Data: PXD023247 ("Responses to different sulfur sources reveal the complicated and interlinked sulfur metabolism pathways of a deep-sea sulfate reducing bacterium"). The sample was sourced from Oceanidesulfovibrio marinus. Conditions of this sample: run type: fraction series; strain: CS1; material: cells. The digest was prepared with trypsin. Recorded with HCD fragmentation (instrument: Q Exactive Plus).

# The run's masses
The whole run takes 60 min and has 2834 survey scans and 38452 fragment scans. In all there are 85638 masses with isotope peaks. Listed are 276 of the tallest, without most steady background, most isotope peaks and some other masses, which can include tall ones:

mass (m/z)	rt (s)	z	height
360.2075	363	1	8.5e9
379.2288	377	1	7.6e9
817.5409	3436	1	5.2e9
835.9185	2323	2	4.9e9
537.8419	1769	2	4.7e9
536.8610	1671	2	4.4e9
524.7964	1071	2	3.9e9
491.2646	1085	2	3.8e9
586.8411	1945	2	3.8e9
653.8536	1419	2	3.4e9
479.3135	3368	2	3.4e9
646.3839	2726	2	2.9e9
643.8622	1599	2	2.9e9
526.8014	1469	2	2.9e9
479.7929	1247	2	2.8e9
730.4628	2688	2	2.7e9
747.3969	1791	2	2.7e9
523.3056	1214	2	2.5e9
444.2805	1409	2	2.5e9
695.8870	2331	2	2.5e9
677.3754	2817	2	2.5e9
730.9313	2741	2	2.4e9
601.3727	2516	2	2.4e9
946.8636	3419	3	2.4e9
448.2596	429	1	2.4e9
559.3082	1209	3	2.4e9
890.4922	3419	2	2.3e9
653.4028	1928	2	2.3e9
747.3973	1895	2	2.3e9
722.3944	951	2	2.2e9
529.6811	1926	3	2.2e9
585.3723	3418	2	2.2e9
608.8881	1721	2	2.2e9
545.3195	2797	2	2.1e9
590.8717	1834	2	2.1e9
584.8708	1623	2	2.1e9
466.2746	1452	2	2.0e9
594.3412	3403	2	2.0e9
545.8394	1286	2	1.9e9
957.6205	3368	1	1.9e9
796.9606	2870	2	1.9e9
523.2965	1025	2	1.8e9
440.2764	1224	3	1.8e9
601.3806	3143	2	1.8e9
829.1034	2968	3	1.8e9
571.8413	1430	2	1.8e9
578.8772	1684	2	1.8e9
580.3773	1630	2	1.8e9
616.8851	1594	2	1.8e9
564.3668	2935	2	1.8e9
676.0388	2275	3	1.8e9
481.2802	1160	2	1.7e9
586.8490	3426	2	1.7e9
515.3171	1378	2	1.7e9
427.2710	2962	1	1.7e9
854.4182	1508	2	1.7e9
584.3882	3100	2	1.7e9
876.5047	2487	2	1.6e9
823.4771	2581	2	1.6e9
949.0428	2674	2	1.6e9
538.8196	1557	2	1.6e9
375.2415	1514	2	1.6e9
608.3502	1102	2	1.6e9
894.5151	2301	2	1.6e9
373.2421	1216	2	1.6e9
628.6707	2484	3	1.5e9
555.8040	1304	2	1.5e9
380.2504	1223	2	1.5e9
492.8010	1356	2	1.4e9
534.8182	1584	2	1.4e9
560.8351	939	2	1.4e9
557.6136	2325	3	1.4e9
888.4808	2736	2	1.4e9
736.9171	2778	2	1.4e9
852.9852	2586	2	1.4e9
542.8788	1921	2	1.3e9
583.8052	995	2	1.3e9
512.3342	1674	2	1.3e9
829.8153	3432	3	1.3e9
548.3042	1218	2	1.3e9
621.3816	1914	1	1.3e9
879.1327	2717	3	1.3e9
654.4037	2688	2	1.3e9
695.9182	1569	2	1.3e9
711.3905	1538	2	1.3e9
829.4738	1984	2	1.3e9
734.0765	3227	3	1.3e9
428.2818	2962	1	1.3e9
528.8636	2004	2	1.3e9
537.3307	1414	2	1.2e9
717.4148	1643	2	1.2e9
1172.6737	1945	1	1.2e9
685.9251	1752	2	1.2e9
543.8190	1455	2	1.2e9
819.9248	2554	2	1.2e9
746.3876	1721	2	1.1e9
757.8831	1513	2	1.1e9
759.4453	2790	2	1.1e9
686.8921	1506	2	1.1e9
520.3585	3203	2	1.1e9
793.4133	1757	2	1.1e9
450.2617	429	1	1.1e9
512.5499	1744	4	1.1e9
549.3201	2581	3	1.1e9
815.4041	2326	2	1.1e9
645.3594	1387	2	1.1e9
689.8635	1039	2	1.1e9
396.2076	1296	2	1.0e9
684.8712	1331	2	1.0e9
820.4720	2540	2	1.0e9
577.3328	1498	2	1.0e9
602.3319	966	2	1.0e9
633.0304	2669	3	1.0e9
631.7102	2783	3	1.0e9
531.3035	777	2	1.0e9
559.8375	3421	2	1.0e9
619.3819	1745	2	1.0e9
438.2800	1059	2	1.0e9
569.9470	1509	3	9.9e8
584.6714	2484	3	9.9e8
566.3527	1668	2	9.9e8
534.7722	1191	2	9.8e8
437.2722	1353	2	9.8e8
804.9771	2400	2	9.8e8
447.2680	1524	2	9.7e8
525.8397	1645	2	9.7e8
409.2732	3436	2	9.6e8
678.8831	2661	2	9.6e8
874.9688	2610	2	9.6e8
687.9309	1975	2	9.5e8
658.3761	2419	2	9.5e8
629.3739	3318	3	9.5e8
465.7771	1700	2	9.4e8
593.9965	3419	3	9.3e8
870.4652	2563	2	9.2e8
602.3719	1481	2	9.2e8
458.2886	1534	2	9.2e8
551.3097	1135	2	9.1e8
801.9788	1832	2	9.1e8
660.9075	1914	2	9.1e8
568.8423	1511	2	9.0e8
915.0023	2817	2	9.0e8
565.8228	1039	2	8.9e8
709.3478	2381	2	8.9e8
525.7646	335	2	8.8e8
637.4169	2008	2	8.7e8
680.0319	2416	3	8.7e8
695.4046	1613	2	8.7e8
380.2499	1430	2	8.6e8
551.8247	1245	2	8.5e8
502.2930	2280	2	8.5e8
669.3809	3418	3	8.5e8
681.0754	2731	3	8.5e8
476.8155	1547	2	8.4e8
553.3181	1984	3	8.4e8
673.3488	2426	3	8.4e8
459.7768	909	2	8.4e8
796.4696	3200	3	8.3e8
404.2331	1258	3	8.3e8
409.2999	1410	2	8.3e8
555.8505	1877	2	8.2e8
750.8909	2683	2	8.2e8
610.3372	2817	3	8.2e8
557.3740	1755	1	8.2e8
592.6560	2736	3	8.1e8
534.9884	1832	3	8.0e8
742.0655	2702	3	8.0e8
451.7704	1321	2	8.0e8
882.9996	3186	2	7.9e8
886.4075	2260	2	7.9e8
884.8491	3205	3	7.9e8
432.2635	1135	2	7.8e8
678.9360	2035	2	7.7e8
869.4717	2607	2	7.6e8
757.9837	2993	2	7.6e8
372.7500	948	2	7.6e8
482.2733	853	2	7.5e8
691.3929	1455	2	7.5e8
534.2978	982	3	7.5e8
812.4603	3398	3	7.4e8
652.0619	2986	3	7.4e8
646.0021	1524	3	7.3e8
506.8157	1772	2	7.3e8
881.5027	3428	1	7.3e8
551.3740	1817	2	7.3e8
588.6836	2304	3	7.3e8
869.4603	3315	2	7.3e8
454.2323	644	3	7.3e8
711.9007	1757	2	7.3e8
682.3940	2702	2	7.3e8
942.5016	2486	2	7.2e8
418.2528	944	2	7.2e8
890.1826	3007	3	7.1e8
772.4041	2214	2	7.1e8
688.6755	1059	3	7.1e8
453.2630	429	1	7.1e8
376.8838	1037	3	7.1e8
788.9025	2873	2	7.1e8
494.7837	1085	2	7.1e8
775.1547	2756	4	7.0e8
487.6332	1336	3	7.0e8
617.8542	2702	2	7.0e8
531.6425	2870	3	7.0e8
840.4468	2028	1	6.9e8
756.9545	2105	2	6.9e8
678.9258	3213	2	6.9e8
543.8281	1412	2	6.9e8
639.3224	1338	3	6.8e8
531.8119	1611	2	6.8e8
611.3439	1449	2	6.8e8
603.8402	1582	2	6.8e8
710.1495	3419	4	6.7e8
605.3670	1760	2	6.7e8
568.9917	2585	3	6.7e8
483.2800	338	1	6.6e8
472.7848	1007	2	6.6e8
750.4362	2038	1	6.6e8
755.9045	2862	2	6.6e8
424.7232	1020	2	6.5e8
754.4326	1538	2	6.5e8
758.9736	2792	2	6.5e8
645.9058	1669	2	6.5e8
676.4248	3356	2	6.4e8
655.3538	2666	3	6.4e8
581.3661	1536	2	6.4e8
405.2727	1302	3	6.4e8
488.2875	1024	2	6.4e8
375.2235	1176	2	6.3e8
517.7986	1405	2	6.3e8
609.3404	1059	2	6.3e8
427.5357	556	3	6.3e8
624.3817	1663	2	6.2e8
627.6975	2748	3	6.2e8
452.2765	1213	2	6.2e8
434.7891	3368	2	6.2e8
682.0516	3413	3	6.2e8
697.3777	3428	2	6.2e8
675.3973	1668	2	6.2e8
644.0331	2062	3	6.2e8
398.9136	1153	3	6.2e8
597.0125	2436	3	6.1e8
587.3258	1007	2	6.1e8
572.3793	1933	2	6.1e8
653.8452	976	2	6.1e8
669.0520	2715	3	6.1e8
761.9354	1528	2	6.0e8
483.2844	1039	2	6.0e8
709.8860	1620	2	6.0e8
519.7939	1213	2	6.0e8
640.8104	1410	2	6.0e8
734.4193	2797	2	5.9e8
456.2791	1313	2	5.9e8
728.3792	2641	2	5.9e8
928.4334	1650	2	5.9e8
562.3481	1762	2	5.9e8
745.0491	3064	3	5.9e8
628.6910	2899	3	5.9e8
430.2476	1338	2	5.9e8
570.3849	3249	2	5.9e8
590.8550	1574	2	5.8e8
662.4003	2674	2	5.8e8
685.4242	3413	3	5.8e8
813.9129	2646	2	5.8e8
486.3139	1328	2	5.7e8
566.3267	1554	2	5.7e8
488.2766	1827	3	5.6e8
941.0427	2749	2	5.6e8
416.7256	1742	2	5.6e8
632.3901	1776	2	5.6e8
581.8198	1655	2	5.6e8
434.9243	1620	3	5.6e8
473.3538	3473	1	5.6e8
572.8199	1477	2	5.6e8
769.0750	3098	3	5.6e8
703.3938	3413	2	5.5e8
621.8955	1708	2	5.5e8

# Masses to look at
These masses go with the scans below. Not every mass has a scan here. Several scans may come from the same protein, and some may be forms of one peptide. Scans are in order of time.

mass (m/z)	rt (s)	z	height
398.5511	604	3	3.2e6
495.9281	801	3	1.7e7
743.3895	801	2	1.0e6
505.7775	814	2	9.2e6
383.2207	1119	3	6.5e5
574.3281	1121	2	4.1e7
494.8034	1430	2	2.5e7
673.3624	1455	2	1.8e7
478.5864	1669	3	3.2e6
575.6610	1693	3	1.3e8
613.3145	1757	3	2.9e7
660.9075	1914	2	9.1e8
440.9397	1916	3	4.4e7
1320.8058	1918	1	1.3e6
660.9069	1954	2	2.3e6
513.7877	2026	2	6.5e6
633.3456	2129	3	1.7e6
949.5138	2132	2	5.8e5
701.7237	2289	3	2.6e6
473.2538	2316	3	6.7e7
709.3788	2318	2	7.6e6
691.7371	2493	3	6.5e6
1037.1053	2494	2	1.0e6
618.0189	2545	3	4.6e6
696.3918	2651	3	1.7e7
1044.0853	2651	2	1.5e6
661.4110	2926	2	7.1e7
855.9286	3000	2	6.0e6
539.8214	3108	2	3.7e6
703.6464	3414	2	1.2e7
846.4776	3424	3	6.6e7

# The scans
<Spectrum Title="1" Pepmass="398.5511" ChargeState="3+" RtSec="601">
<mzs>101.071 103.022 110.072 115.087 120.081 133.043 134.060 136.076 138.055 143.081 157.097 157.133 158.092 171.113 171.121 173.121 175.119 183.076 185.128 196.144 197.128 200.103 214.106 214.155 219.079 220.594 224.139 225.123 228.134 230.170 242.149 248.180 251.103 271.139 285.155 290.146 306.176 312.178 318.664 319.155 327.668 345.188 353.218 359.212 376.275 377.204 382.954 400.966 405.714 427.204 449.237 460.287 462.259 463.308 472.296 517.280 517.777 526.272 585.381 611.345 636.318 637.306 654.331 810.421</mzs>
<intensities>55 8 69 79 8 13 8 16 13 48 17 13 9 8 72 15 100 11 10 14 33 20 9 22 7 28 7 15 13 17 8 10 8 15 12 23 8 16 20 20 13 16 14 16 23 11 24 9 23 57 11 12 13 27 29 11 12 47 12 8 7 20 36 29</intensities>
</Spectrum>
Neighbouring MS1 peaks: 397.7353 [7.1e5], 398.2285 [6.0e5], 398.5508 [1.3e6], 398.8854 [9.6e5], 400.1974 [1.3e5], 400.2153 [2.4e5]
Top candidate: (+229.16)-ELLC(+57.02)HHR
P(correct): 98%
Other possibilities: none in contention
Fragment matches: 110.072 -> imm(H), 133.043 -> imm(C(cam)), 158.092 -> y1-NH3, 175.119 -> y1, 225.123 -> y3^2, 230.170 -> whole tag, 312.178 -> y2, 359.212 -> b1, 449.237 -> y3, 472.296 -> b2, 585.381 -> b3

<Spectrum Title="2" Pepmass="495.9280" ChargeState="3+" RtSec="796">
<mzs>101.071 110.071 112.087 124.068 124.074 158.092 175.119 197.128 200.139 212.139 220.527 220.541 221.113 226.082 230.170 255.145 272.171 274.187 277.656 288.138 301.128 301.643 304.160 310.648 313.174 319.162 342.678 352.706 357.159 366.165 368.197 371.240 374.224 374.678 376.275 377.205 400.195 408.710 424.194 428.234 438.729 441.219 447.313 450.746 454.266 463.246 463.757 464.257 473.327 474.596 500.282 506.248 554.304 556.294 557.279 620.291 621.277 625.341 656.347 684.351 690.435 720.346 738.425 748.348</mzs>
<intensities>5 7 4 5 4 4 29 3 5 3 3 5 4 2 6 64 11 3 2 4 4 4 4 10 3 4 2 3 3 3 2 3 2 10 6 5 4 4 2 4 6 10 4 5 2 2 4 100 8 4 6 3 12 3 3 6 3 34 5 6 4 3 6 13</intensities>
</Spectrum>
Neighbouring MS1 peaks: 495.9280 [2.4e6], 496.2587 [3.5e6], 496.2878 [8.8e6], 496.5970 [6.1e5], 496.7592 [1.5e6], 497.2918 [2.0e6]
Top candidate: (+229.16)-M(+15.99)ENQIALHER
P(correct): 99%
Other possibilities: none in contention
Fragment matches: 101.071 -> imm(Q), 110.071 -> imm(H), 112.087 -> imm(R-NH3), 158.092 -> y1-NH3, 175.119 -> y1, 221.113 -> y3^2, 230.170 -> whole tag, 277.656 -> y4^2, 304.160 -> y2, 313.174 -> y5^2, 377.205 -> b1, 424.194 -> y3-NH3, 441.219 -> y3, 474.596 -> precursor-CH4SO^3, 506.248 -> b2, 554.304 -> y4, 556.294 -> b3-CH4SO, 620.291 -> b3, 625.341 -> y5, 684.351 -> b4-CH4SO, 738.425 -> y6, 748.348 -> b4

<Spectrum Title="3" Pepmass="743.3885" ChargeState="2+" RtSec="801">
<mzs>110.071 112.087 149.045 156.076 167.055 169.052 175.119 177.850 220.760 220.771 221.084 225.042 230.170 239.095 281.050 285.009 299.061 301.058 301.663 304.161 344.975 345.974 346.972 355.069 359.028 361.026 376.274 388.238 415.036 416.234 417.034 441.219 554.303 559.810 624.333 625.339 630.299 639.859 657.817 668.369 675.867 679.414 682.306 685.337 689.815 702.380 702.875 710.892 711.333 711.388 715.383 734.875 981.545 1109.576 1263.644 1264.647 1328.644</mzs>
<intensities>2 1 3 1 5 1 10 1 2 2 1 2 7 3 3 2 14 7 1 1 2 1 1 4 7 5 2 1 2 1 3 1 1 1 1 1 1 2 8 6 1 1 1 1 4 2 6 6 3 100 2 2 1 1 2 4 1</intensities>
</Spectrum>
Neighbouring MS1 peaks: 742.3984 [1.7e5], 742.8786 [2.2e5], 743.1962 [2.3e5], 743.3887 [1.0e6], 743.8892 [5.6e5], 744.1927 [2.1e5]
The same neutral mass as scan 2, in a different charge state and at about the same time. Shared peaks include scan 2's y1, y2, y3, y4 and y5.
Top candidate: (+229.16)-M(+15.99)ENQIALHER
P(correct): 90%
Other possibilities: none in contention
Fragment matches: 110.071 -> imm(H), 112.087 -> imm(R-NH3), 175.119 -> y1, 230.170 -> whole tag, 304.161 -> y2, 441.219 -> y3, 554.303 -> y4, 625.339 -> y5, 711.388 -> precursor-CH4SO^2, 734.875 -> precursor-NH3^2, 1109.576 -> y9

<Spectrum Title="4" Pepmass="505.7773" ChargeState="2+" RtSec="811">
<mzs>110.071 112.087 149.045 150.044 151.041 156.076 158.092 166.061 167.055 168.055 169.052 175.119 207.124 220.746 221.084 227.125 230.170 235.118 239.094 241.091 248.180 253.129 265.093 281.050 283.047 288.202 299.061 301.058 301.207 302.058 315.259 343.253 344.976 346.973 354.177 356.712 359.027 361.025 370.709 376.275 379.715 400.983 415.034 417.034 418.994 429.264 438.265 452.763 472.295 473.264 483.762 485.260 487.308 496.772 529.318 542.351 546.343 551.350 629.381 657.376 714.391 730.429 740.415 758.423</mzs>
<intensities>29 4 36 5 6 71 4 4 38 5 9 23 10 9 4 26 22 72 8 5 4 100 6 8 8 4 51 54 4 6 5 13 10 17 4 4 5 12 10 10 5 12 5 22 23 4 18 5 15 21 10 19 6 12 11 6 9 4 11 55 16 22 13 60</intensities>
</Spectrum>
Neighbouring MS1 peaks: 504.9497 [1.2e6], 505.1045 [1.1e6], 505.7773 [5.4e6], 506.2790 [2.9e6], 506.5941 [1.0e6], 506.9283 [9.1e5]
Top candidate: (+229.16)-LEGQTPH
P(correct): 99%
Other possibilities: none in contention
Fragment matches: 110.071 -> imm(H), 156.076 -> y1, 230.170 -> whole tag, 235.118 -> y2-H2O, 253.129 -> y2, 315.259 -> a1, 343.253 -> b1, 354.177 -> y3, 472.295 -> b2, 496.772 -> precursor-H2O^2, 529.318 -> b3, 629.381 -> a4, 657.376 -> b4, 730.429 -> a5, 740.415 -> b5-H2O, 758.423 -> b5

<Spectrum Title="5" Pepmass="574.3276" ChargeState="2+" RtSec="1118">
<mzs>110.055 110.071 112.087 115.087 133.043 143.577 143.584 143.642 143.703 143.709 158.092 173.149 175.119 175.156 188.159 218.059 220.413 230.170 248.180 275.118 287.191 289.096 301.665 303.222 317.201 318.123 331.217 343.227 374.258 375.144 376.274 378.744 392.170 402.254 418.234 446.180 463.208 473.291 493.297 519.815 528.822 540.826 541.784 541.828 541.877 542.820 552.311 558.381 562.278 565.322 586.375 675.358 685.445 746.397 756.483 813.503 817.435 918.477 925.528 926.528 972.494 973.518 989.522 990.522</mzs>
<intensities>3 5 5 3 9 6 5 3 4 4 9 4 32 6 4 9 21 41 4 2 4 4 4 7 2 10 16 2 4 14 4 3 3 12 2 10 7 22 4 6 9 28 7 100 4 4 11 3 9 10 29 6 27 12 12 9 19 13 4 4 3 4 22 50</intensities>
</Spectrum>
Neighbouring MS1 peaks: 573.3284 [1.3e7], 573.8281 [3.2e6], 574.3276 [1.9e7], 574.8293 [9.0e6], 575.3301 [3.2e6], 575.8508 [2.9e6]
Top candidate: (+229.16)-TAAIVAGC(+57.02)R
P(correct): 99%
Other possibilities: none in contention
Fragment matches: 112.087 -> imm(R-NH3), 133.043 -> imm(C(cam)), 158.092 -> y1-NH3, 175.119 -> y1, 230.170 -> whole tag, 289.096 -> int AGC(+57.02), 303.222 -> a1, 318.123 -> y2-NH3, 331.217 -> b1, 374.258 -> a2, 375.144 -> y3-NH3, 392.170 -> y3, 402.254 -> b2, 446.180 -> y4-NH3, 463.208 -> y4, 473.291 -> b3, 558.381 -> a4, 562.278 -> y5, 565.322 -> precursor-H2O^2, 586.375 -> b4, 675.358 -> y6, 685.445 -> b5, 746.397 -> y7, 756.483 -> b6, 813.503 -> b7, 817.435 -> y8

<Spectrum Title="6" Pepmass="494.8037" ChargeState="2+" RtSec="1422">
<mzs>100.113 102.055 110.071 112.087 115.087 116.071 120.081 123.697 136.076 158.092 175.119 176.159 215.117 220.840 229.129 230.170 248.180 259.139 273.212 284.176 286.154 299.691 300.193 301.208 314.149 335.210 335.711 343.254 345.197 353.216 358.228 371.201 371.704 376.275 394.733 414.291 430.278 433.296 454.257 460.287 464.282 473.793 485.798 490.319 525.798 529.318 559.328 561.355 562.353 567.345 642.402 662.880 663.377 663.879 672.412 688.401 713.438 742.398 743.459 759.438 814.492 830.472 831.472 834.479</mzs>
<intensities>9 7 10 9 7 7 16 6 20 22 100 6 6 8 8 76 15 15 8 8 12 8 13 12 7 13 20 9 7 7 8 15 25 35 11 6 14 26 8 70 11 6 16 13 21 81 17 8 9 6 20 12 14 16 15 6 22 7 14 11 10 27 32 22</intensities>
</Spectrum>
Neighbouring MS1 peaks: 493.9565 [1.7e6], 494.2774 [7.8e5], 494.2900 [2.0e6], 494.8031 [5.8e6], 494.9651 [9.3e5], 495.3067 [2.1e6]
Top candidate: (+229.16)-AIDIATR
P(correct): 99%
Other possibilities: none in contention
Fragment matches: 112.087 -> imm(R-NH3), 158.092 -> y1-NH3, 175.119 -> y1, 230.170 -> whole tag, 259.139 -> y2-NH3, 273.212 -> a1, 301.208 -> b1, 414.291 -> b2, 460.287 -> y4, 485.798 -> precursor-H2O^2, 529.318 -> b3, 642.402 -> b4, 688.401 -> y6, 713.438 -> b5, 814.492 -> b6

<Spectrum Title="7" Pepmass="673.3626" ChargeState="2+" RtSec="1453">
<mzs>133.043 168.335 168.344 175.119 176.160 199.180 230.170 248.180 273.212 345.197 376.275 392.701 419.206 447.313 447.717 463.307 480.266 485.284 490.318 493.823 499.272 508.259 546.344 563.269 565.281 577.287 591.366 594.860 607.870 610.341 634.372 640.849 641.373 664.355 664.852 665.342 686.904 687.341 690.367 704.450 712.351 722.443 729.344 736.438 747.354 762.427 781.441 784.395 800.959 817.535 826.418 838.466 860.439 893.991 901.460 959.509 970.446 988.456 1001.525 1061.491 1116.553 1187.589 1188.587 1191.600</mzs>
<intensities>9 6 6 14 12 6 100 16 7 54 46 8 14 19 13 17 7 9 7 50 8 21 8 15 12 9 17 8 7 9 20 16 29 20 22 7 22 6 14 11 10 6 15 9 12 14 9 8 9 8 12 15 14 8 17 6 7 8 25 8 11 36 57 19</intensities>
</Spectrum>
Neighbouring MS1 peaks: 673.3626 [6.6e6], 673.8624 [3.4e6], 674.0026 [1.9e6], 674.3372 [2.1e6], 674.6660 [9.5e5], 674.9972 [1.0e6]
Top candidate: (+229.16)-DYGFGSNK(+229.16)
P(correct): 99%
Other possibilities: none in contention
Fragment matches: 230.170 -> whole tag, 345.197 -> b1, 376.275 -> y1, 480.266 -> a2, 490.318 -> y2, 508.259 -> b2, 565.281 -> b3, 634.372 -> y4, 664.355 -> precursor-H2O^2, 664.852 -> precursor-NH3^2, 712.351 -> b4, 781.441 -> y5, 838.466 -> y6, 970.446 -> b7, 1001.525 -> y7

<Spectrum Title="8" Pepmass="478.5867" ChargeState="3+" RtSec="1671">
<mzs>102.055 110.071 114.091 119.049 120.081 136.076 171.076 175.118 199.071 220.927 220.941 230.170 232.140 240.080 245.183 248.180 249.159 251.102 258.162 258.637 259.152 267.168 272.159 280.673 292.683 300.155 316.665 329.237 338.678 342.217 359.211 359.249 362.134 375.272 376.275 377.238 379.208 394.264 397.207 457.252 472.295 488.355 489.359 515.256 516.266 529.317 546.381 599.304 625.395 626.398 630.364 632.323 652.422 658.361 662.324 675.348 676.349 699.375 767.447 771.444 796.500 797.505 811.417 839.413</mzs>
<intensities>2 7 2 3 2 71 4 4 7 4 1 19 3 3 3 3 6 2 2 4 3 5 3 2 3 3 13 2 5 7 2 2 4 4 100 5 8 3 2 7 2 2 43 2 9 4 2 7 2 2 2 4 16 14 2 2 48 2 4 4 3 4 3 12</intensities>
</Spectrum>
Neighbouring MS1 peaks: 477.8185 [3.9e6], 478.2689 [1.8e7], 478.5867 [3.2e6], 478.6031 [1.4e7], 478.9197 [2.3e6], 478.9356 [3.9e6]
Top candidate: (+229.16)-ELGEIM(+15.99)HFGR
P(correct): 90%
Other possibilities: none in contention
Fragment matches: 102.055 -> imm(E), 110.071 -> imm(H), 120.081 -> imm(F), 175.118 -> y1, 230.170 -> whole tag, 232.140 -> y2, 258.637 -> y4^2, 359.211 -> b1, 379.208 -> y3, 457.252 -> precursor-CH4SO^3, 472.295 -> b2, 516.266 -> y4, 529.317 -> b3, 599.304 -> y5-CH4SO, 630.364 -> a4, 658.361 -> b4, 771.444 -> b5

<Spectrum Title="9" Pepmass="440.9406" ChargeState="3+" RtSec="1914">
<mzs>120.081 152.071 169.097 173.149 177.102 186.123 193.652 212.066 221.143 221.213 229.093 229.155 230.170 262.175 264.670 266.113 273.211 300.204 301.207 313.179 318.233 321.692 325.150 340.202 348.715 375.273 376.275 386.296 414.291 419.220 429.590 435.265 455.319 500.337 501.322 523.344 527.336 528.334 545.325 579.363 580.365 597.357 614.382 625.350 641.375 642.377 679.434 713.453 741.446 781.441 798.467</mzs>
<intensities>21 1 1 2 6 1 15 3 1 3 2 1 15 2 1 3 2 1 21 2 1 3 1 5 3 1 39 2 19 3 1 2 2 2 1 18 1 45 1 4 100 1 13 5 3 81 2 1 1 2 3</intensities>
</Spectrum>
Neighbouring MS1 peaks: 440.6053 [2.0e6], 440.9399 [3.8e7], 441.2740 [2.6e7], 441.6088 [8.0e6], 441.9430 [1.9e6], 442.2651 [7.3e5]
Top candidate: (+229.16)-AINNVGFK(+229.16)
P(correct): 99%
Other possibilities: none in contention
Fragment matches: 120.081 -> imm(F), 229.093 -> int NN, 230.170 -> whole tag, 262.175 -> y2^2, 273.211 -> a1, 301.207 -> b1, 376.275 -> y1, 386.296 -> a2, 414.291 -> b2, 435.265 -> precursor-NH3^3, 500.337 -> a3, 523.344 -> y2, 528.334 -> b3, 580.365 -> y3, 614.382 -> a4, 625.350 -> b4-NH3, 642.377 -> b4, 679.434 -> y4, 713.453 -> a5, 741.446 -> b5, 781.441 -> b6-NH3, 798.467 -> b6

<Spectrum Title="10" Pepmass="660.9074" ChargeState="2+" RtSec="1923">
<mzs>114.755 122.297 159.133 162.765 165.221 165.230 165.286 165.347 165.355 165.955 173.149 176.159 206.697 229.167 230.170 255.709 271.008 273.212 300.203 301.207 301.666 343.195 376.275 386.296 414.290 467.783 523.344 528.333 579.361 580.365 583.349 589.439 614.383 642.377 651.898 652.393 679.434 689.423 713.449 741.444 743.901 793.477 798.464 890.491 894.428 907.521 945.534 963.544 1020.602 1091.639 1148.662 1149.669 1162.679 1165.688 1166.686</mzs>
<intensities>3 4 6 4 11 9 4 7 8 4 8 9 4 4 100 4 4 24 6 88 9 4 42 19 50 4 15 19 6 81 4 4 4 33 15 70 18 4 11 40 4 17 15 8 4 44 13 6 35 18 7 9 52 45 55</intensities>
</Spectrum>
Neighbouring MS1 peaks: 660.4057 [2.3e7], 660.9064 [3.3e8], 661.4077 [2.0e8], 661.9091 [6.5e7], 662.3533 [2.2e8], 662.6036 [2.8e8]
The same neutral mass as scan 9, in a different charge state and at about the same time. Recurring here: that scan's b3, b4, b5, b6, y1, y2, y3 and y4.
Top candidate: (+229.16)-AINNVGFK(+229.16)
P(correct): 99%
Other possibilities: none in contention
Fragment matches: 230.170 -> whole tag, 273.212 -> a1, 301.207 -> b1, 376.275 -> y1, 386.296 -> a2, 414.290 -> b2, 523.344 -> y2, 528.333 -> b3, 580.365 -> y3, 614.383 -> a4, 642.377 -> b4, 651.898 -> precursor-H2O^2, 652.393 -> precursor-NH3^2, 679.434 -> y4, 713.449 -> a5, 741.444 -> b5, 793.477 -> y5, 798.464 -> b6, 890.491 -> y6-NH3, 907.521 -> y6, 945.534 -> b7, 1020.602 -> y7

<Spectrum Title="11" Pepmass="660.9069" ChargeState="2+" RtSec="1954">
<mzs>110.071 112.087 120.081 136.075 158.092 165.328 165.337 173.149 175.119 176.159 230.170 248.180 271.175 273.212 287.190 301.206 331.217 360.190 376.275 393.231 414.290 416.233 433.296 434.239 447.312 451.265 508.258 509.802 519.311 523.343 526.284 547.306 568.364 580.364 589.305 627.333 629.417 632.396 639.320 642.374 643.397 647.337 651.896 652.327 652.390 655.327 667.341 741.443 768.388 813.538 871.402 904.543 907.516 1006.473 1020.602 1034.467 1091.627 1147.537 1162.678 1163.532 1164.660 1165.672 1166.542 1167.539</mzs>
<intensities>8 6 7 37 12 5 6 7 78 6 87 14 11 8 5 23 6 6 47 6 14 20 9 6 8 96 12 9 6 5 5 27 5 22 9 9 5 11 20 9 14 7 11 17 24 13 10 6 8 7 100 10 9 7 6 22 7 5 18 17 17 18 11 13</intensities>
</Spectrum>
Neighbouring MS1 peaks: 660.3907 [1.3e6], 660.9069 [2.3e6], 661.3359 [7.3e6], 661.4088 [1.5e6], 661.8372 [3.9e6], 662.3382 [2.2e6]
Same neutral mass as scan 9, in a different charge state. Recurring here: scan 9's b1, b2, b4, b5, y1, y2 and y3.
Top candidate: (+229.16)-AINNVGFK(+229.16)
P(correct): 99%
Other possibilities: none in contention
Fragment matches: 120.081 -> imm(F), 230.170 -> whole tag, 273.212 -> a1, 301.206 -> b1, 376.275 -> y1, 414.290 -> b2, 523.343 -> y2, 580.364 -> y3, 642.374 -> b4, 651.896 -> precursor-H2O^2, 652.390 -> precursor-NH3^2, 741.443 -> b5, 907.516 -> y6, 1020.602 -> y7

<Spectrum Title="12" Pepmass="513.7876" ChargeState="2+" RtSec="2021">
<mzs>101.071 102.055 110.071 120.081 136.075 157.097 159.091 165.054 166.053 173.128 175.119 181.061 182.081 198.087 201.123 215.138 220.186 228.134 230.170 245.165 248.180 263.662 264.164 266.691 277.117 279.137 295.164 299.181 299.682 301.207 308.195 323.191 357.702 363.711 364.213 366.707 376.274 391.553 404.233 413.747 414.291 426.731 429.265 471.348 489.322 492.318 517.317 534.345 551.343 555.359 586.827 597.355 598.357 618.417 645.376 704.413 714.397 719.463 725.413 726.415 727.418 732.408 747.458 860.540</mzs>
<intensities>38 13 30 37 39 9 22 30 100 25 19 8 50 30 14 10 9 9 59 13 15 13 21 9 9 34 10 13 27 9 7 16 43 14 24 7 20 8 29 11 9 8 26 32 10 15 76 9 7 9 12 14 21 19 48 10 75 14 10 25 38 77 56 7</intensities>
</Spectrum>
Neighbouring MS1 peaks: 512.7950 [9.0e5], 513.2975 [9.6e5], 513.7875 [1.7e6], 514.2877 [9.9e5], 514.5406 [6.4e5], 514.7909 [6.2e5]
Top candidate: (+229.16)-SSIQSLY
P(correct): 95%
Other possibilities: none in contention
Fragment matches: 101.071 -> imm(Q), 136.075 -> imm(Y), 182.081 -> y1, 230.170 -> whole tag, 295.164 -> y2, 404.233 -> b2, 489.322 -> a3, 517.317 -> b3, 645.376 -> b4, 704.413 -> a5, 714.397 -> b5-H2O, 732.408 -> b5

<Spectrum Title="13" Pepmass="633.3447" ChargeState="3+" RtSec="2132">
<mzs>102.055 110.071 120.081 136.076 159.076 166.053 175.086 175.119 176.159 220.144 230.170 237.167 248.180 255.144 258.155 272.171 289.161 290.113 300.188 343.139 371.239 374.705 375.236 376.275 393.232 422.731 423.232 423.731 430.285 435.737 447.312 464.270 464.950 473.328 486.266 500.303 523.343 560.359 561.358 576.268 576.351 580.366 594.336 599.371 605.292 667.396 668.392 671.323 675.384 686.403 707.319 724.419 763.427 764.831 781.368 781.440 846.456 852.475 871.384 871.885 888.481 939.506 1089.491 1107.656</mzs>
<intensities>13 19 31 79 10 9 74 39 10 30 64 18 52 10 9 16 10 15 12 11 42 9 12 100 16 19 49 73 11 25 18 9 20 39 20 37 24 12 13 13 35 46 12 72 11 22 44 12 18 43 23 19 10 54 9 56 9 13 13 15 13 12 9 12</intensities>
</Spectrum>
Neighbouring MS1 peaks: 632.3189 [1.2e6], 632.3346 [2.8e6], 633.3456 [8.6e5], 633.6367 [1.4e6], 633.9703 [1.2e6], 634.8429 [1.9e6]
Top candidate: (+229.16)-GNVVSW(+15.99)ASAGGSGFK(+229.16)
P(correct): 90%
Other possibilities: none in contention
Fragment matches: 120.081 -> imm(F), 230.170 -> whole tag, 376.275 -> y1, 500.303 -> b3, 523.343 -> y2, 580.366 -> y3, 599.371 -> b4, 667.396 -> y4, 668.392 -> b5-H2O, 686.403 -> b5, 724.419 -> y5, 763.427 -> y6-H2O, 781.440 -> y6, 852.475 -> y7, 888.481 -> b6, 939.506 -> y8

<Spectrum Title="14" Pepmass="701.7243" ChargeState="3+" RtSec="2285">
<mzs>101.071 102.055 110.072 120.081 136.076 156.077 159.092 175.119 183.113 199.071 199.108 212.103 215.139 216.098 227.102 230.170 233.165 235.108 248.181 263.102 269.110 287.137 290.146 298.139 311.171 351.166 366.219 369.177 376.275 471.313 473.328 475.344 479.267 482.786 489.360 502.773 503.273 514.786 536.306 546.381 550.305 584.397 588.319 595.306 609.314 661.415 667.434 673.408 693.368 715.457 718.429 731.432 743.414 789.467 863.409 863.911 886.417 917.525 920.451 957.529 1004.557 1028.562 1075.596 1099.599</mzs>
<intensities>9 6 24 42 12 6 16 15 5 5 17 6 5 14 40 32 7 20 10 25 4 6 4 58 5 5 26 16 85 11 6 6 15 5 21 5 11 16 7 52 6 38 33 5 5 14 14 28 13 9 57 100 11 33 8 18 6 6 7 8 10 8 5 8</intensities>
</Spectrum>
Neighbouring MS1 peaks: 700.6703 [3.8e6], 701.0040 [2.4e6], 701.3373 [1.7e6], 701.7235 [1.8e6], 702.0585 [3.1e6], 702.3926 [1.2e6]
Top candidate: (+229.16)-AGLLM(+15.99)PEAASQAGDGLK(+229.16)
P(correct): 99%
Other possibilities: none in contention
Fragment matches: 101.071 -> imm(Q), 102.055 -> imm(E), 199.108 -> int PE-CO, 216.098 -> int SQ, 227.102 -> int PE, 230.170 -> whole tag, 287.137 -> int ASQ, 298.139 -> int PEA, 369.177 -> int PEAA, 376.275 -> y1, 471.313 -> b3, 489.360 -> y2, 546.381 -> y3, 584.397 -> b4, 667.434 -> b5-CH4SO, 718.429 -> y5, 731.432 -> b5, 789.467 -> y6, 917.525 -> y7, 957.529 -> b7, 1004.557 -> y8, 1028.562 -> b8, 1075.596 -> y9, 1099.599 -> b9

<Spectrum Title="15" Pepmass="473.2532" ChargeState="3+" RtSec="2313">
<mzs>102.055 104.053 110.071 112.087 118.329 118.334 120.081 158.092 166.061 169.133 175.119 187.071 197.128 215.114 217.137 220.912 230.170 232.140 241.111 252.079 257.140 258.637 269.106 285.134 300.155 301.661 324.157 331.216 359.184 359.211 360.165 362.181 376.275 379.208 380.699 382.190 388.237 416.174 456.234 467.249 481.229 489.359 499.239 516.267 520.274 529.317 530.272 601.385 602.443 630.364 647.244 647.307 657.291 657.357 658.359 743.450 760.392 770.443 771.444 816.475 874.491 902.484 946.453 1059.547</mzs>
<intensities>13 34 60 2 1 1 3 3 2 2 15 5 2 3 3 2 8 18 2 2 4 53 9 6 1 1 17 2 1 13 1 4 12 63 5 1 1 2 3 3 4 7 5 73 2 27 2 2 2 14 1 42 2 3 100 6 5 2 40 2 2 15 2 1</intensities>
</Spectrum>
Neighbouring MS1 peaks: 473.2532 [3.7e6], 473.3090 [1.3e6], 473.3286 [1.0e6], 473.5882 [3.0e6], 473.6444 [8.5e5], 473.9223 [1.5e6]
Compared with scan 8, this peptide measures about 16.00 Da lighter. Recurring here: scan 8's b3, b4, b5, y1, y2, y3, y4 and y4^2.
Top candidate: (+229.16)-ELGEIMHFGR
P(correct): 99%
Other possibilities: none in contention
Fragment matches: 102.055 -> imm(E), 104.053 -> imm(M), 110.071 -> imm(H), 112.087 -> imm(R-NH3), 120.081 -> imm(F), 158.092 -> y1-NH3, 175.119 -> y1, 187.071 -> int GE, 215.114 -> y2-NH3, 230.170 -> whole tag, 232.140 -> y2, 241.111 -> int MH-CO, 257.140 -> int HF-CO, 258.637 -> y4^2, 269.106 -> int MH, 285.134 -> int HF, 300.155 -> int LGE, 324.157 -> y5^2, 331.216 -> a1, 359.211 -> b1, 362.181 -> y3-NH3, 379.208 -> y3, 380.699 -> y6^2, 382.190 -> int IMH, 416.174 -> int MHF, 467.249 -> precursor-H2O^3, 499.239 -> y4-NH3, 516.267 -> y4, 520.274 -> b7^2, 529.317 -> b3, 530.272 -> y9^2, 630.364 -> a4, 647.307 -> y5, 658.359 -> b4, 743.450 -> a5, 760.392 -> y6, 771.444 -> b5, 874.491 -> a6, 902.484 -> b6, 946.453 -> y8, 1059.547 -> y9

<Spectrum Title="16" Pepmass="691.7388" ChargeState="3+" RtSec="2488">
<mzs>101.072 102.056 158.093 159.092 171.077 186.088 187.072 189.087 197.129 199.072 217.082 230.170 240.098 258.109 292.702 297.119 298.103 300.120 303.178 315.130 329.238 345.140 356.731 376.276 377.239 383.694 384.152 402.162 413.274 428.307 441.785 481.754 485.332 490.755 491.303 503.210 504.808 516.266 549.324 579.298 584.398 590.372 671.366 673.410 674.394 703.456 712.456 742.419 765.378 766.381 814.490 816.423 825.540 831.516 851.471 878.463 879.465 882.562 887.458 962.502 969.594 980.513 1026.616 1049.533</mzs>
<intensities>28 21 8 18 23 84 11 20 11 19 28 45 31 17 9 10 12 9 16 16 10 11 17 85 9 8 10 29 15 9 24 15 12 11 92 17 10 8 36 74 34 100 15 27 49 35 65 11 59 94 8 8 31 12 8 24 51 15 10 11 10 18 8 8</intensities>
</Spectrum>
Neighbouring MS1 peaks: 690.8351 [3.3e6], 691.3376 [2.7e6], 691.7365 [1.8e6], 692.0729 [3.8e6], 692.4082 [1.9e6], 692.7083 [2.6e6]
Top candidate: (+229.16)-VVGVQLGSGSEQLVDK(+229.16)
P(correct): 99%
Other possibilities: none in contention
Fragment matches: 101.072 -> imm(Q), 102.056 -> imm(E), 230.170 -> whole tag, 329.238 -> b1, 345.140 -> int SEQ, 376.276 -> y1, 402.162 -> int GSEQ, 428.307 -> b2, 485.332 -> b3, 491.303 -> y2, 584.398 -> b4, 590.372 -> y3, 703.456 -> y4, 712.456 -> b5, 814.490 -> y5-NH3, 825.540 -> b6, 831.516 -> y5, 882.562 -> b7, 969.594 -> b8, 1026.616 -> b9

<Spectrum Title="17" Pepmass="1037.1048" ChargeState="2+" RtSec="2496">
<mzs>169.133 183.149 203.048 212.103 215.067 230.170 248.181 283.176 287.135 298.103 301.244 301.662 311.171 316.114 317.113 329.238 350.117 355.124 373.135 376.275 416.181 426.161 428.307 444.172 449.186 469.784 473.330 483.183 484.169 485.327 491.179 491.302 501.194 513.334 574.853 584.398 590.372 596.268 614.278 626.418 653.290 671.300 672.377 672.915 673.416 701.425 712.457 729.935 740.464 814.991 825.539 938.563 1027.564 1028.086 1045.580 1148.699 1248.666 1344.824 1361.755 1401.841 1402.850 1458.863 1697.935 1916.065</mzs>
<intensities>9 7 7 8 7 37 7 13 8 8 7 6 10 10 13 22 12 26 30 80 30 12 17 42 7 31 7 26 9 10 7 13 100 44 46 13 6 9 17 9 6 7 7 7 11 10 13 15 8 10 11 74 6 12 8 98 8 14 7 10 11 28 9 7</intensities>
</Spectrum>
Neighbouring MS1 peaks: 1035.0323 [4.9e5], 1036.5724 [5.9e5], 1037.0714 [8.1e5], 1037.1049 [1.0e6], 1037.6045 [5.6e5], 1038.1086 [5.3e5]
Same neutral mass as scan 16, in a different charge state and at about the same time. Recurring here: that scan's b2, b3, b4, b5, b6, y1, y2 and y3.
Top candidate: (+229.16)-VVGVQLGSGSEQLVDK(+229.16)
P(correct): 99%
Other possibilities: none in contention
Fragment matches: 230.170 -> whole tag, 301.244 -> a1, 329.238 -> b1, 376.275 -> y1, 428.307 -> b2, 485.327 -> b3, 491.302 -> y2, 584.398 -> b4, 590.372 -> y3, 672.377 -> y11-H2O^2, 712.457 -> b5, 825.539 -> b6, 1028.086 -> precursor-H2O^2, 1248.666 -> y10, 1361.755 -> y11, 1697.935 -> b15

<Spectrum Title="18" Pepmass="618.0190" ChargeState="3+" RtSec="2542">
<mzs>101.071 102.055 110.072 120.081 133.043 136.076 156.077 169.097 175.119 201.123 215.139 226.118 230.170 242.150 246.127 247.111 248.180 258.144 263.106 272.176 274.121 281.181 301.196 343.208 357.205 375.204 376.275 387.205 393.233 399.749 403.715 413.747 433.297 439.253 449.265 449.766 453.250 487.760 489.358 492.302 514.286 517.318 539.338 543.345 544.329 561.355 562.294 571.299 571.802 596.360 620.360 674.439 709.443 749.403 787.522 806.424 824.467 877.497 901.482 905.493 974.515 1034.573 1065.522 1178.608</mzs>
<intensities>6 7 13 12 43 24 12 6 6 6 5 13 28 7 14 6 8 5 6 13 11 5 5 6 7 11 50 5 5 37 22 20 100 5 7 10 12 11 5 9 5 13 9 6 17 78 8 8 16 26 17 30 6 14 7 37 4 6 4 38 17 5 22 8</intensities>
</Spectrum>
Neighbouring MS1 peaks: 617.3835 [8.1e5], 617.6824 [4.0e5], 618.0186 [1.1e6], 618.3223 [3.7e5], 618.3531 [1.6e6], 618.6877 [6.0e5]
Top candidate: (+229.16)-YVQEGVC(+57.02)LLQGK(+229.16)
P(correct): 99%
Other possibilities: none in contention
Fragment matches: 101.071 -> imm(Q), 102.055 -> imm(E), 133.043 -> imm(C(cam)), 136.076 -> imm(Y), 230.170 -> whole tag, 242.150 -> int LQ, 246.127 -> int C(+57.02)L-CO, 274.121 -> int C(+57.02)L, 281.181 -> y3^2, 376.275 -> y1, 387.205 -> int C(+57.02)LL, 393.233 -> b1, 433.297 -> y2, 492.302 -> b2, 543.345 -> y3-H2O, 544.329 -> y3-NH3, 561.355 -> y3, 620.360 -> b3, 674.439 -> y4, 749.403 -> b4, 787.522 -> y5, 806.424 -> b5, 877.497 -> a6, 905.493 -> b6, 1065.522 -> b7, 1178.608 -> b8

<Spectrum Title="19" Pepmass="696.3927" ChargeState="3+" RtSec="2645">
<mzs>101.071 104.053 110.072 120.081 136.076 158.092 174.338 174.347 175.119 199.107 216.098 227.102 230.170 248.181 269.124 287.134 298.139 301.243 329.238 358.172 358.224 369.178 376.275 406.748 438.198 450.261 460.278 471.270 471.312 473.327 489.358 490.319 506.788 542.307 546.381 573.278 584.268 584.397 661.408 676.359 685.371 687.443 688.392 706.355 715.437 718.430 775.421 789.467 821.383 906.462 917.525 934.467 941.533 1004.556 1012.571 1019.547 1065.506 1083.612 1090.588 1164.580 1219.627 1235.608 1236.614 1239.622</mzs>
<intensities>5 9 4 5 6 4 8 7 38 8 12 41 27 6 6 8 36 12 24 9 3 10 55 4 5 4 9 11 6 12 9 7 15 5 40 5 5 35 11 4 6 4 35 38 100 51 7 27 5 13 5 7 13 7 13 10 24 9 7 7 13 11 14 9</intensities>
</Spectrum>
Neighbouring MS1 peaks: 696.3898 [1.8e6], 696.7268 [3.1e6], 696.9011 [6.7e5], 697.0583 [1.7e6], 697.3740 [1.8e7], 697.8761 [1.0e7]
Relative to scan 14, this peptide measures about 15.99 Da lighter. Recurring here: that scan's b4, y1, y2, y3, y5, y6, y7 and y8. Shifted by that mass: scan 14's b5 to 715.437, b7 to 941.533, b8 to 1012.571, b9 to 1083.612.
Top candidate: (+229.16)-AGLLMPEAASQAGDGLK(+229.16)
P(correct): 99%
Other possibilities: none in contention
Fragment matches: 101.071 -> imm(Q), 104.053 -> imm(M), 199.107 -> int PE-CO, 216.098 -> int SQ, 227.102 -> int PE, 230.170 -> whole tag, 269.124 -> int ASQ-H2O, 287.134 -> int ASQ, 298.139 -> int PEA, 358.172 -> int AASQ, 369.178 -> int PEAA, 376.275 -> y1, 450.261 -> y7-H2O^2, 471.312 -> b3, 489.358 -> y2, 546.381 -> y3, 584.268 -> int PEAASQ, 584.397 -> b4, 661.408 -> y4, 687.443 -> a5, 715.437 -> b5, 718.430 -> y5, 789.467 -> y6, 917.525 -> y7, 941.533 -> b7, 1004.556 -> y8, 1012.571 -> b8, 1083.612 -> b9
Likely interfering peptide: (+229.16)-VMLDSMLAER, 2+, precursor 697.37. Ions: 175.119 -> y1, 460.278 -> b2, 688.392 -> b4, 706.355 -> y6, 775.421 -> b5, 821.383 -> y7, 906.462 -> b6, 934.467 -> y8, 1019.547 -> b7, 1065.506 -> y9, 1090.588 -> b8, 1219.627 -> b9

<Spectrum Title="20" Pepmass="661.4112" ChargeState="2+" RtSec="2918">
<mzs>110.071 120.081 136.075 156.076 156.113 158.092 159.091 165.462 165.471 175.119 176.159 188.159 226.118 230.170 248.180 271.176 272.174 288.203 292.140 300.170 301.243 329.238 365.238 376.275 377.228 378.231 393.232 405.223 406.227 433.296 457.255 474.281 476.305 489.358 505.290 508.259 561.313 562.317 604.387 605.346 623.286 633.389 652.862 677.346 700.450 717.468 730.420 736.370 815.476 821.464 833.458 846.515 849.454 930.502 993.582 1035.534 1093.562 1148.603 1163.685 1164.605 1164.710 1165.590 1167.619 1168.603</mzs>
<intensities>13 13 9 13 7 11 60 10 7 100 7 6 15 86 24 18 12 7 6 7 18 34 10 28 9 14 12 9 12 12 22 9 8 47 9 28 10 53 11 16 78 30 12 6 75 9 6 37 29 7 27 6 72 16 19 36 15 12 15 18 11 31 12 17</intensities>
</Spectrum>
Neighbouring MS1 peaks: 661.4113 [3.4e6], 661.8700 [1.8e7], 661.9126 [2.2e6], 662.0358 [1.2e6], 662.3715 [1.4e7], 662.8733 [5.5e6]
Top candidate: (+229.16)-VFEIDLK(+229.16)
P(correct): 99%
Other possibilities: none in contention
Fragment matches: 120.081 -> imm(F), 230.170 -> whole tag, 301.243 -> a1, 329.238 -> b1, 376.275 -> y1, 476.305 -> b2, 489.358 -> y2, 604.387 -> y3, 605.346 -> b3, 700.450 -> y4-NH3, 717.468 -> y4, 833.458 -> b5, 846.515 -> y5, 993.582 -> y6
Likely interfering peptide: (+229.16)-YDDLIWIR, 2+, precursor 661.87. Ions: 175.119 -> y1, 288.203 -> y2, 474.281 -> y3, 508.259 -> b2, 623.286 -> b3, 736.370 -> b4, 815.476 -> y6, 849.454 -> b5, 930.502 -> y7, 1035.534 -> b6

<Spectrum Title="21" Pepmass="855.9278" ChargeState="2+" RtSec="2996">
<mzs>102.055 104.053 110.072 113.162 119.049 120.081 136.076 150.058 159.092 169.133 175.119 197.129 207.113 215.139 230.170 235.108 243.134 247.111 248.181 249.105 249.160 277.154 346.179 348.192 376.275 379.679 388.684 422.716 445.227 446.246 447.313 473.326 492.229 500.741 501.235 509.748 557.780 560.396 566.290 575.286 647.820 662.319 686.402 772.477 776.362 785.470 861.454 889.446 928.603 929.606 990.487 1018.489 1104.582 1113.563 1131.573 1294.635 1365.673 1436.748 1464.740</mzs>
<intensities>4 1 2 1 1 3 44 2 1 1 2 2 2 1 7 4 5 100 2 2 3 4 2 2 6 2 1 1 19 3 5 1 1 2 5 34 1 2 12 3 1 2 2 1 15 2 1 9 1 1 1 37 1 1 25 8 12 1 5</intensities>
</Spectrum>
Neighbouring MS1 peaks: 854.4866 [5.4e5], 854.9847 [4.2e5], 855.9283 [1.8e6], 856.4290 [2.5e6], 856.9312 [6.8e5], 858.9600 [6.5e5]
Top candidate: (+229.16)-TDESNLELYAVPM
P(correct): 99%
Other possibilities: none in contention
Fragment matches: 102.055 -> imm(E), 104.053 -> imm(M), 136.076 -> imm(Y), 150.058 -> y1, 169.133 -> int VP-CO, 197.129 -> int VP, 207.113 -> int YA-CO, 215.139 -> int LE-CO, 230.170 -> whole tag, 235.108 -> int YA, 243.134 -> int LE, 247.111 -> y2, 249.160 -> int LY-CO, 277.154 -> int LY, 346.179 -> y3, 348.192 -> int LYA, 446.246 -> b2, 575.286 -> b3, 662.319 -> b4, 776.362 -> b5, 861.454 -> a6, 889.446 -> b6, 990.487 -> a7, 1018.489 -> b7, 1113.563 -> b8-H2O, 1131.573 -> b8, 1294.635 -> b9, 1365.673 -> b10, 1436.748 -> a11, 1464.740 -> b11

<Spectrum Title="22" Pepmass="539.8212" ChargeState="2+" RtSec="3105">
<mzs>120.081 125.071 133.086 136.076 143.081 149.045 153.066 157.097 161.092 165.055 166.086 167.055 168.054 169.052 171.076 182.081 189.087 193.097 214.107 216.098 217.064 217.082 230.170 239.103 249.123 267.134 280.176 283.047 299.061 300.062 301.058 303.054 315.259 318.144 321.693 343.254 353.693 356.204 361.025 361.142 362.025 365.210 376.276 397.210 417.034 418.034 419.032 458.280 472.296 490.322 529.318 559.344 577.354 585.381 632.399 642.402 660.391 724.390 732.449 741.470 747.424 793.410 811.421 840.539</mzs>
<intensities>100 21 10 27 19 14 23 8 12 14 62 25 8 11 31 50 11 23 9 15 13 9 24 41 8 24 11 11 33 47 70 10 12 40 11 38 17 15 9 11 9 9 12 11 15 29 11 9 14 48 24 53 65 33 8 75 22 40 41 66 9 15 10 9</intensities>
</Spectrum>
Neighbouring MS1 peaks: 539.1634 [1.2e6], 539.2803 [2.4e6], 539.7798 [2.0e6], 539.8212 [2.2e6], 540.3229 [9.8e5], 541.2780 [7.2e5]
Top candidate: (+229.16)-IDALVVGY
P(correct): 99%
Other possibilities: none in contention
Fragment matches: 136.076 -> imm(Y), 182.081 -> y1, 230.170 -> whole tag, 239.103 -> y2, 315.259 -> a1, 343.254 -> b1, 458.280 -> b2, 529.318 -> b3, 642.402 -> b4, 741.470 -> b5, 840.539 -> b6

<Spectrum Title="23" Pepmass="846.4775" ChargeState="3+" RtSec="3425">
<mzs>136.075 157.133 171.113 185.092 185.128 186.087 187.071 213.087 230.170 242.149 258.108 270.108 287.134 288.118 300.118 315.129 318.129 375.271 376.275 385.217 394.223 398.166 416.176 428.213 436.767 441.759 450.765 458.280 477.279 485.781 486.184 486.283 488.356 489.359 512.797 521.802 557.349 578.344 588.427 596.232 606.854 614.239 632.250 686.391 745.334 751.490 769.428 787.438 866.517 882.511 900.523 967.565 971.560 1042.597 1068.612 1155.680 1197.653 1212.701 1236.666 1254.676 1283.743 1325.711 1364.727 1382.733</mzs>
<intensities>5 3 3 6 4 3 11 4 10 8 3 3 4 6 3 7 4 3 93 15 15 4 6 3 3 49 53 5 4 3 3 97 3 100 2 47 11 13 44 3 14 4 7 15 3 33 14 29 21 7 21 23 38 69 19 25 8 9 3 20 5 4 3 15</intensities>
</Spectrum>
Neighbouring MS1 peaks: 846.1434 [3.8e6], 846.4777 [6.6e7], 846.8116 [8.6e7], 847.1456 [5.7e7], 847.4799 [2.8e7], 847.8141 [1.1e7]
Top candidate: (+229.16)-DLVETLAAIGAGETTDYVIK(+229.16)
P(correct): 99%
Other possibilities: none in contention
Fragment matches: 136.075 -> imm(Y), 157.133 -> int LA-CO, 171.113 -> int IG, 185.128 -> int LA, 186.087 -> int GAG, 187.071 -> int GE, 230.170 -> whole tag, 242.149 -> int AIG, 258.108 -> int AGE, 270.108 -> int GET-H2O, 288.118 -> int GET, 300.118 -> int TTD-H2O, 315.129 -> int GAGE, 318.129 -> int TTD, 376.275 -> y1, 458.280 -> b2, 489.359 -> y2, 557.349 -> b3, 588.427 -> y3, 686.391 -> b4, 751.490 -> y4, 769.428 -> b5-H2O, 787.438 -> b5, 866.517 -> y5, 882.511 -> b6-H2O, 900.523 -> b6, 967.565 -> y6, 971.560 -> b7, 1042.597 -> b8, 1068.612 -> y7, 1155.680 -> b9, 1197.653 -> y8, 1212.701 -> b10, 1236.666 -> y9-H2O, 1254.676 -> y9, 1283.743 -> b11, 1325.711 -> y10, 1364.727 -> y11-H2O, 1382.733 -> y11

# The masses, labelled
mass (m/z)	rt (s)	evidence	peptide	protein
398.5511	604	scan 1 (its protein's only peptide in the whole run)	(+229.16)-ELLC(+57.02)HHR	Cell division ATP-binding protein FtsE (A0A6P1ZNH4) (rests on one peptide)
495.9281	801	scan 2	(+229.16)-M(+15.99)ENQIALHER	Carboxymuconolactone decarboxylase family protein (A0ABX6NFF6)
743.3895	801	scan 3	(+229.16)-M(+15.99)ENQIALHER	Carboxymuconolactone decarboxylase family protein (A0ABX6NFF6)
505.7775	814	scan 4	(+229.16)-LEGQTPH	cooS
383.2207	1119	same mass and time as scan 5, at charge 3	(+229.16)-TAAIVAGC(+57.02)R	Carboxymuconolactone decarboxylase family protein (A0ABX6NFF6)
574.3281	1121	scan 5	(+229.16)-TAAIVAGC(+57.02)R	Carboxymuconolactone decarboxylase family protein (A0ABX6NFF6)
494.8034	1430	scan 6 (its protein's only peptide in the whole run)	(+229.16)-AIDIATR	TetR/AcrR family transcriptional regulator (A0A6P1ZIU5) (rests on one peptide)
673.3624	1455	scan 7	(+229.16)-DYGFGSNK(+229.16)	cooS
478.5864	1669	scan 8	(+229.16)-ELGEIM(+15.99)HFGR	fusA
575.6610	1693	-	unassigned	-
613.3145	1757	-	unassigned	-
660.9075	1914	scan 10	(+229.16)-AINNVGFK(+229.16)	rpsK
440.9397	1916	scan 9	(+229.16)-AINNVGFK(+229.16)	rpsK
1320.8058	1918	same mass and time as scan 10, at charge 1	(+229.16)-AINNVGFK(+229.16)	rpsK
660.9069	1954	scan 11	(+229.16)-AINNVGFK(+229.16)	rpsK
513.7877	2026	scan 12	(+229.16)-SSIQSLY	Trehalose 6-phosphate synthase (A0ABX6NCW7)
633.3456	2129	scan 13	(+229.16)-GNVVSW(+15.99)ASAGGSGFK(+229.16)	rpsK
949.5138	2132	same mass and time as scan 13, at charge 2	(+229.16)-GNVVSW(+15.99)ASAGGSGFK(+229.16)	rpsK
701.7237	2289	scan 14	(+229.16)-AGLLM(+15.99)PEAASQAGDGLK(+229.16)	cooS
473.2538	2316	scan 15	(+229.16)-ELGEIMHFGR	fusA
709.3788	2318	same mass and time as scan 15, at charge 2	(+229.16)-ELGEIMHFGR	fusA
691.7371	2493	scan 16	(+229.16)-VVGVQLGSGSEQLVDK(+229.16)	Amino acid ABC transporter substrate-binding protein (A0ABX6NAW2)
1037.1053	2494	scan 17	(+229.16)-VVGVQLGSGSEQLVDK(+229.16)	Amino acid ABC transporter substrate-binding protein (A0ABX6NAW2)
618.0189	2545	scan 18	(+229.16)-YVQEGVC(+57.02)LLQGK(+229.16)	Trehalose 6-phosphate synthase (A0ABX6NCW7)
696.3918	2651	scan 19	(+229.16)-AGLLMPEAASQAGDGLK(+229.16)	cooS
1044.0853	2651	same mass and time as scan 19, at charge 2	(+229.16)-AGLLMPEAASQAGDGLK(+229.16)	cooS
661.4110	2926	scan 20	(+229.16)-VFEIDLK(+229.16)	Bacterial Pleckstrin homology domain-containing protein (A0A6P1Z9W7)
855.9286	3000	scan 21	(+229.16)-TDESNLELYAVPM	Bacterial Pleckstrin homology domain-containing protein (A0A6P1Z9W7)
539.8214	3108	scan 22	(+229.16)-IDALVVGY	Amino acid ABC transporter substrate-binding protein (A0ABX6NAW2)
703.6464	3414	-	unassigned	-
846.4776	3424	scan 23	(+229.16)-DLVETLAAIGAGETTDYVIK(+229.16)	cooS

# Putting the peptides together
- Scans 2, 3 and 5: 2 peptides of Carboxymuconolactone decarboxylase family protein (E8L03_10590, A0ABX6NFF6). These scans cover residues 1-10 and 53-61 of its 116 residues.
- Scans 4, 7, 14, 19 and 23: 4 peptides of Carbon monoxide dehydrogenase (cooS, A0ABX6NDV2). These scans cover residues 36-42, 103-122, 157-164 and 486-502 of its 628 residues.
- Scans 9, 10, 11 and 13: 2 peptides of Small ribosomal subunit protein uS11 (rpsK, A0A6P1ZCP9). These scans cover residues 39-53 and 99-106 of its 129 residues.
- Scans 12 and 18: 2 peptides of Trehalose 6-phosphate synthase (E8L03_05590, A0ABX6NCW7). These scans cover residues 119-130 and 152-158 of its 408 residues.
- Scans 16, 17 and 22: 2 peptides of Amino acid ABC transporter substrate-binding protein (E8L03_01745, A0ABX6NAW2). These scans cover residues 147-162 and 187-194 of its 259 residues.
- Scans 20 and 21: 2 peptides of Bacterial Pleckstrin homology domain-containing protein (DQK91_21245, A0A6P1Z9W7). These scans cover residues 2-14 and 99-105 of its 180 residues.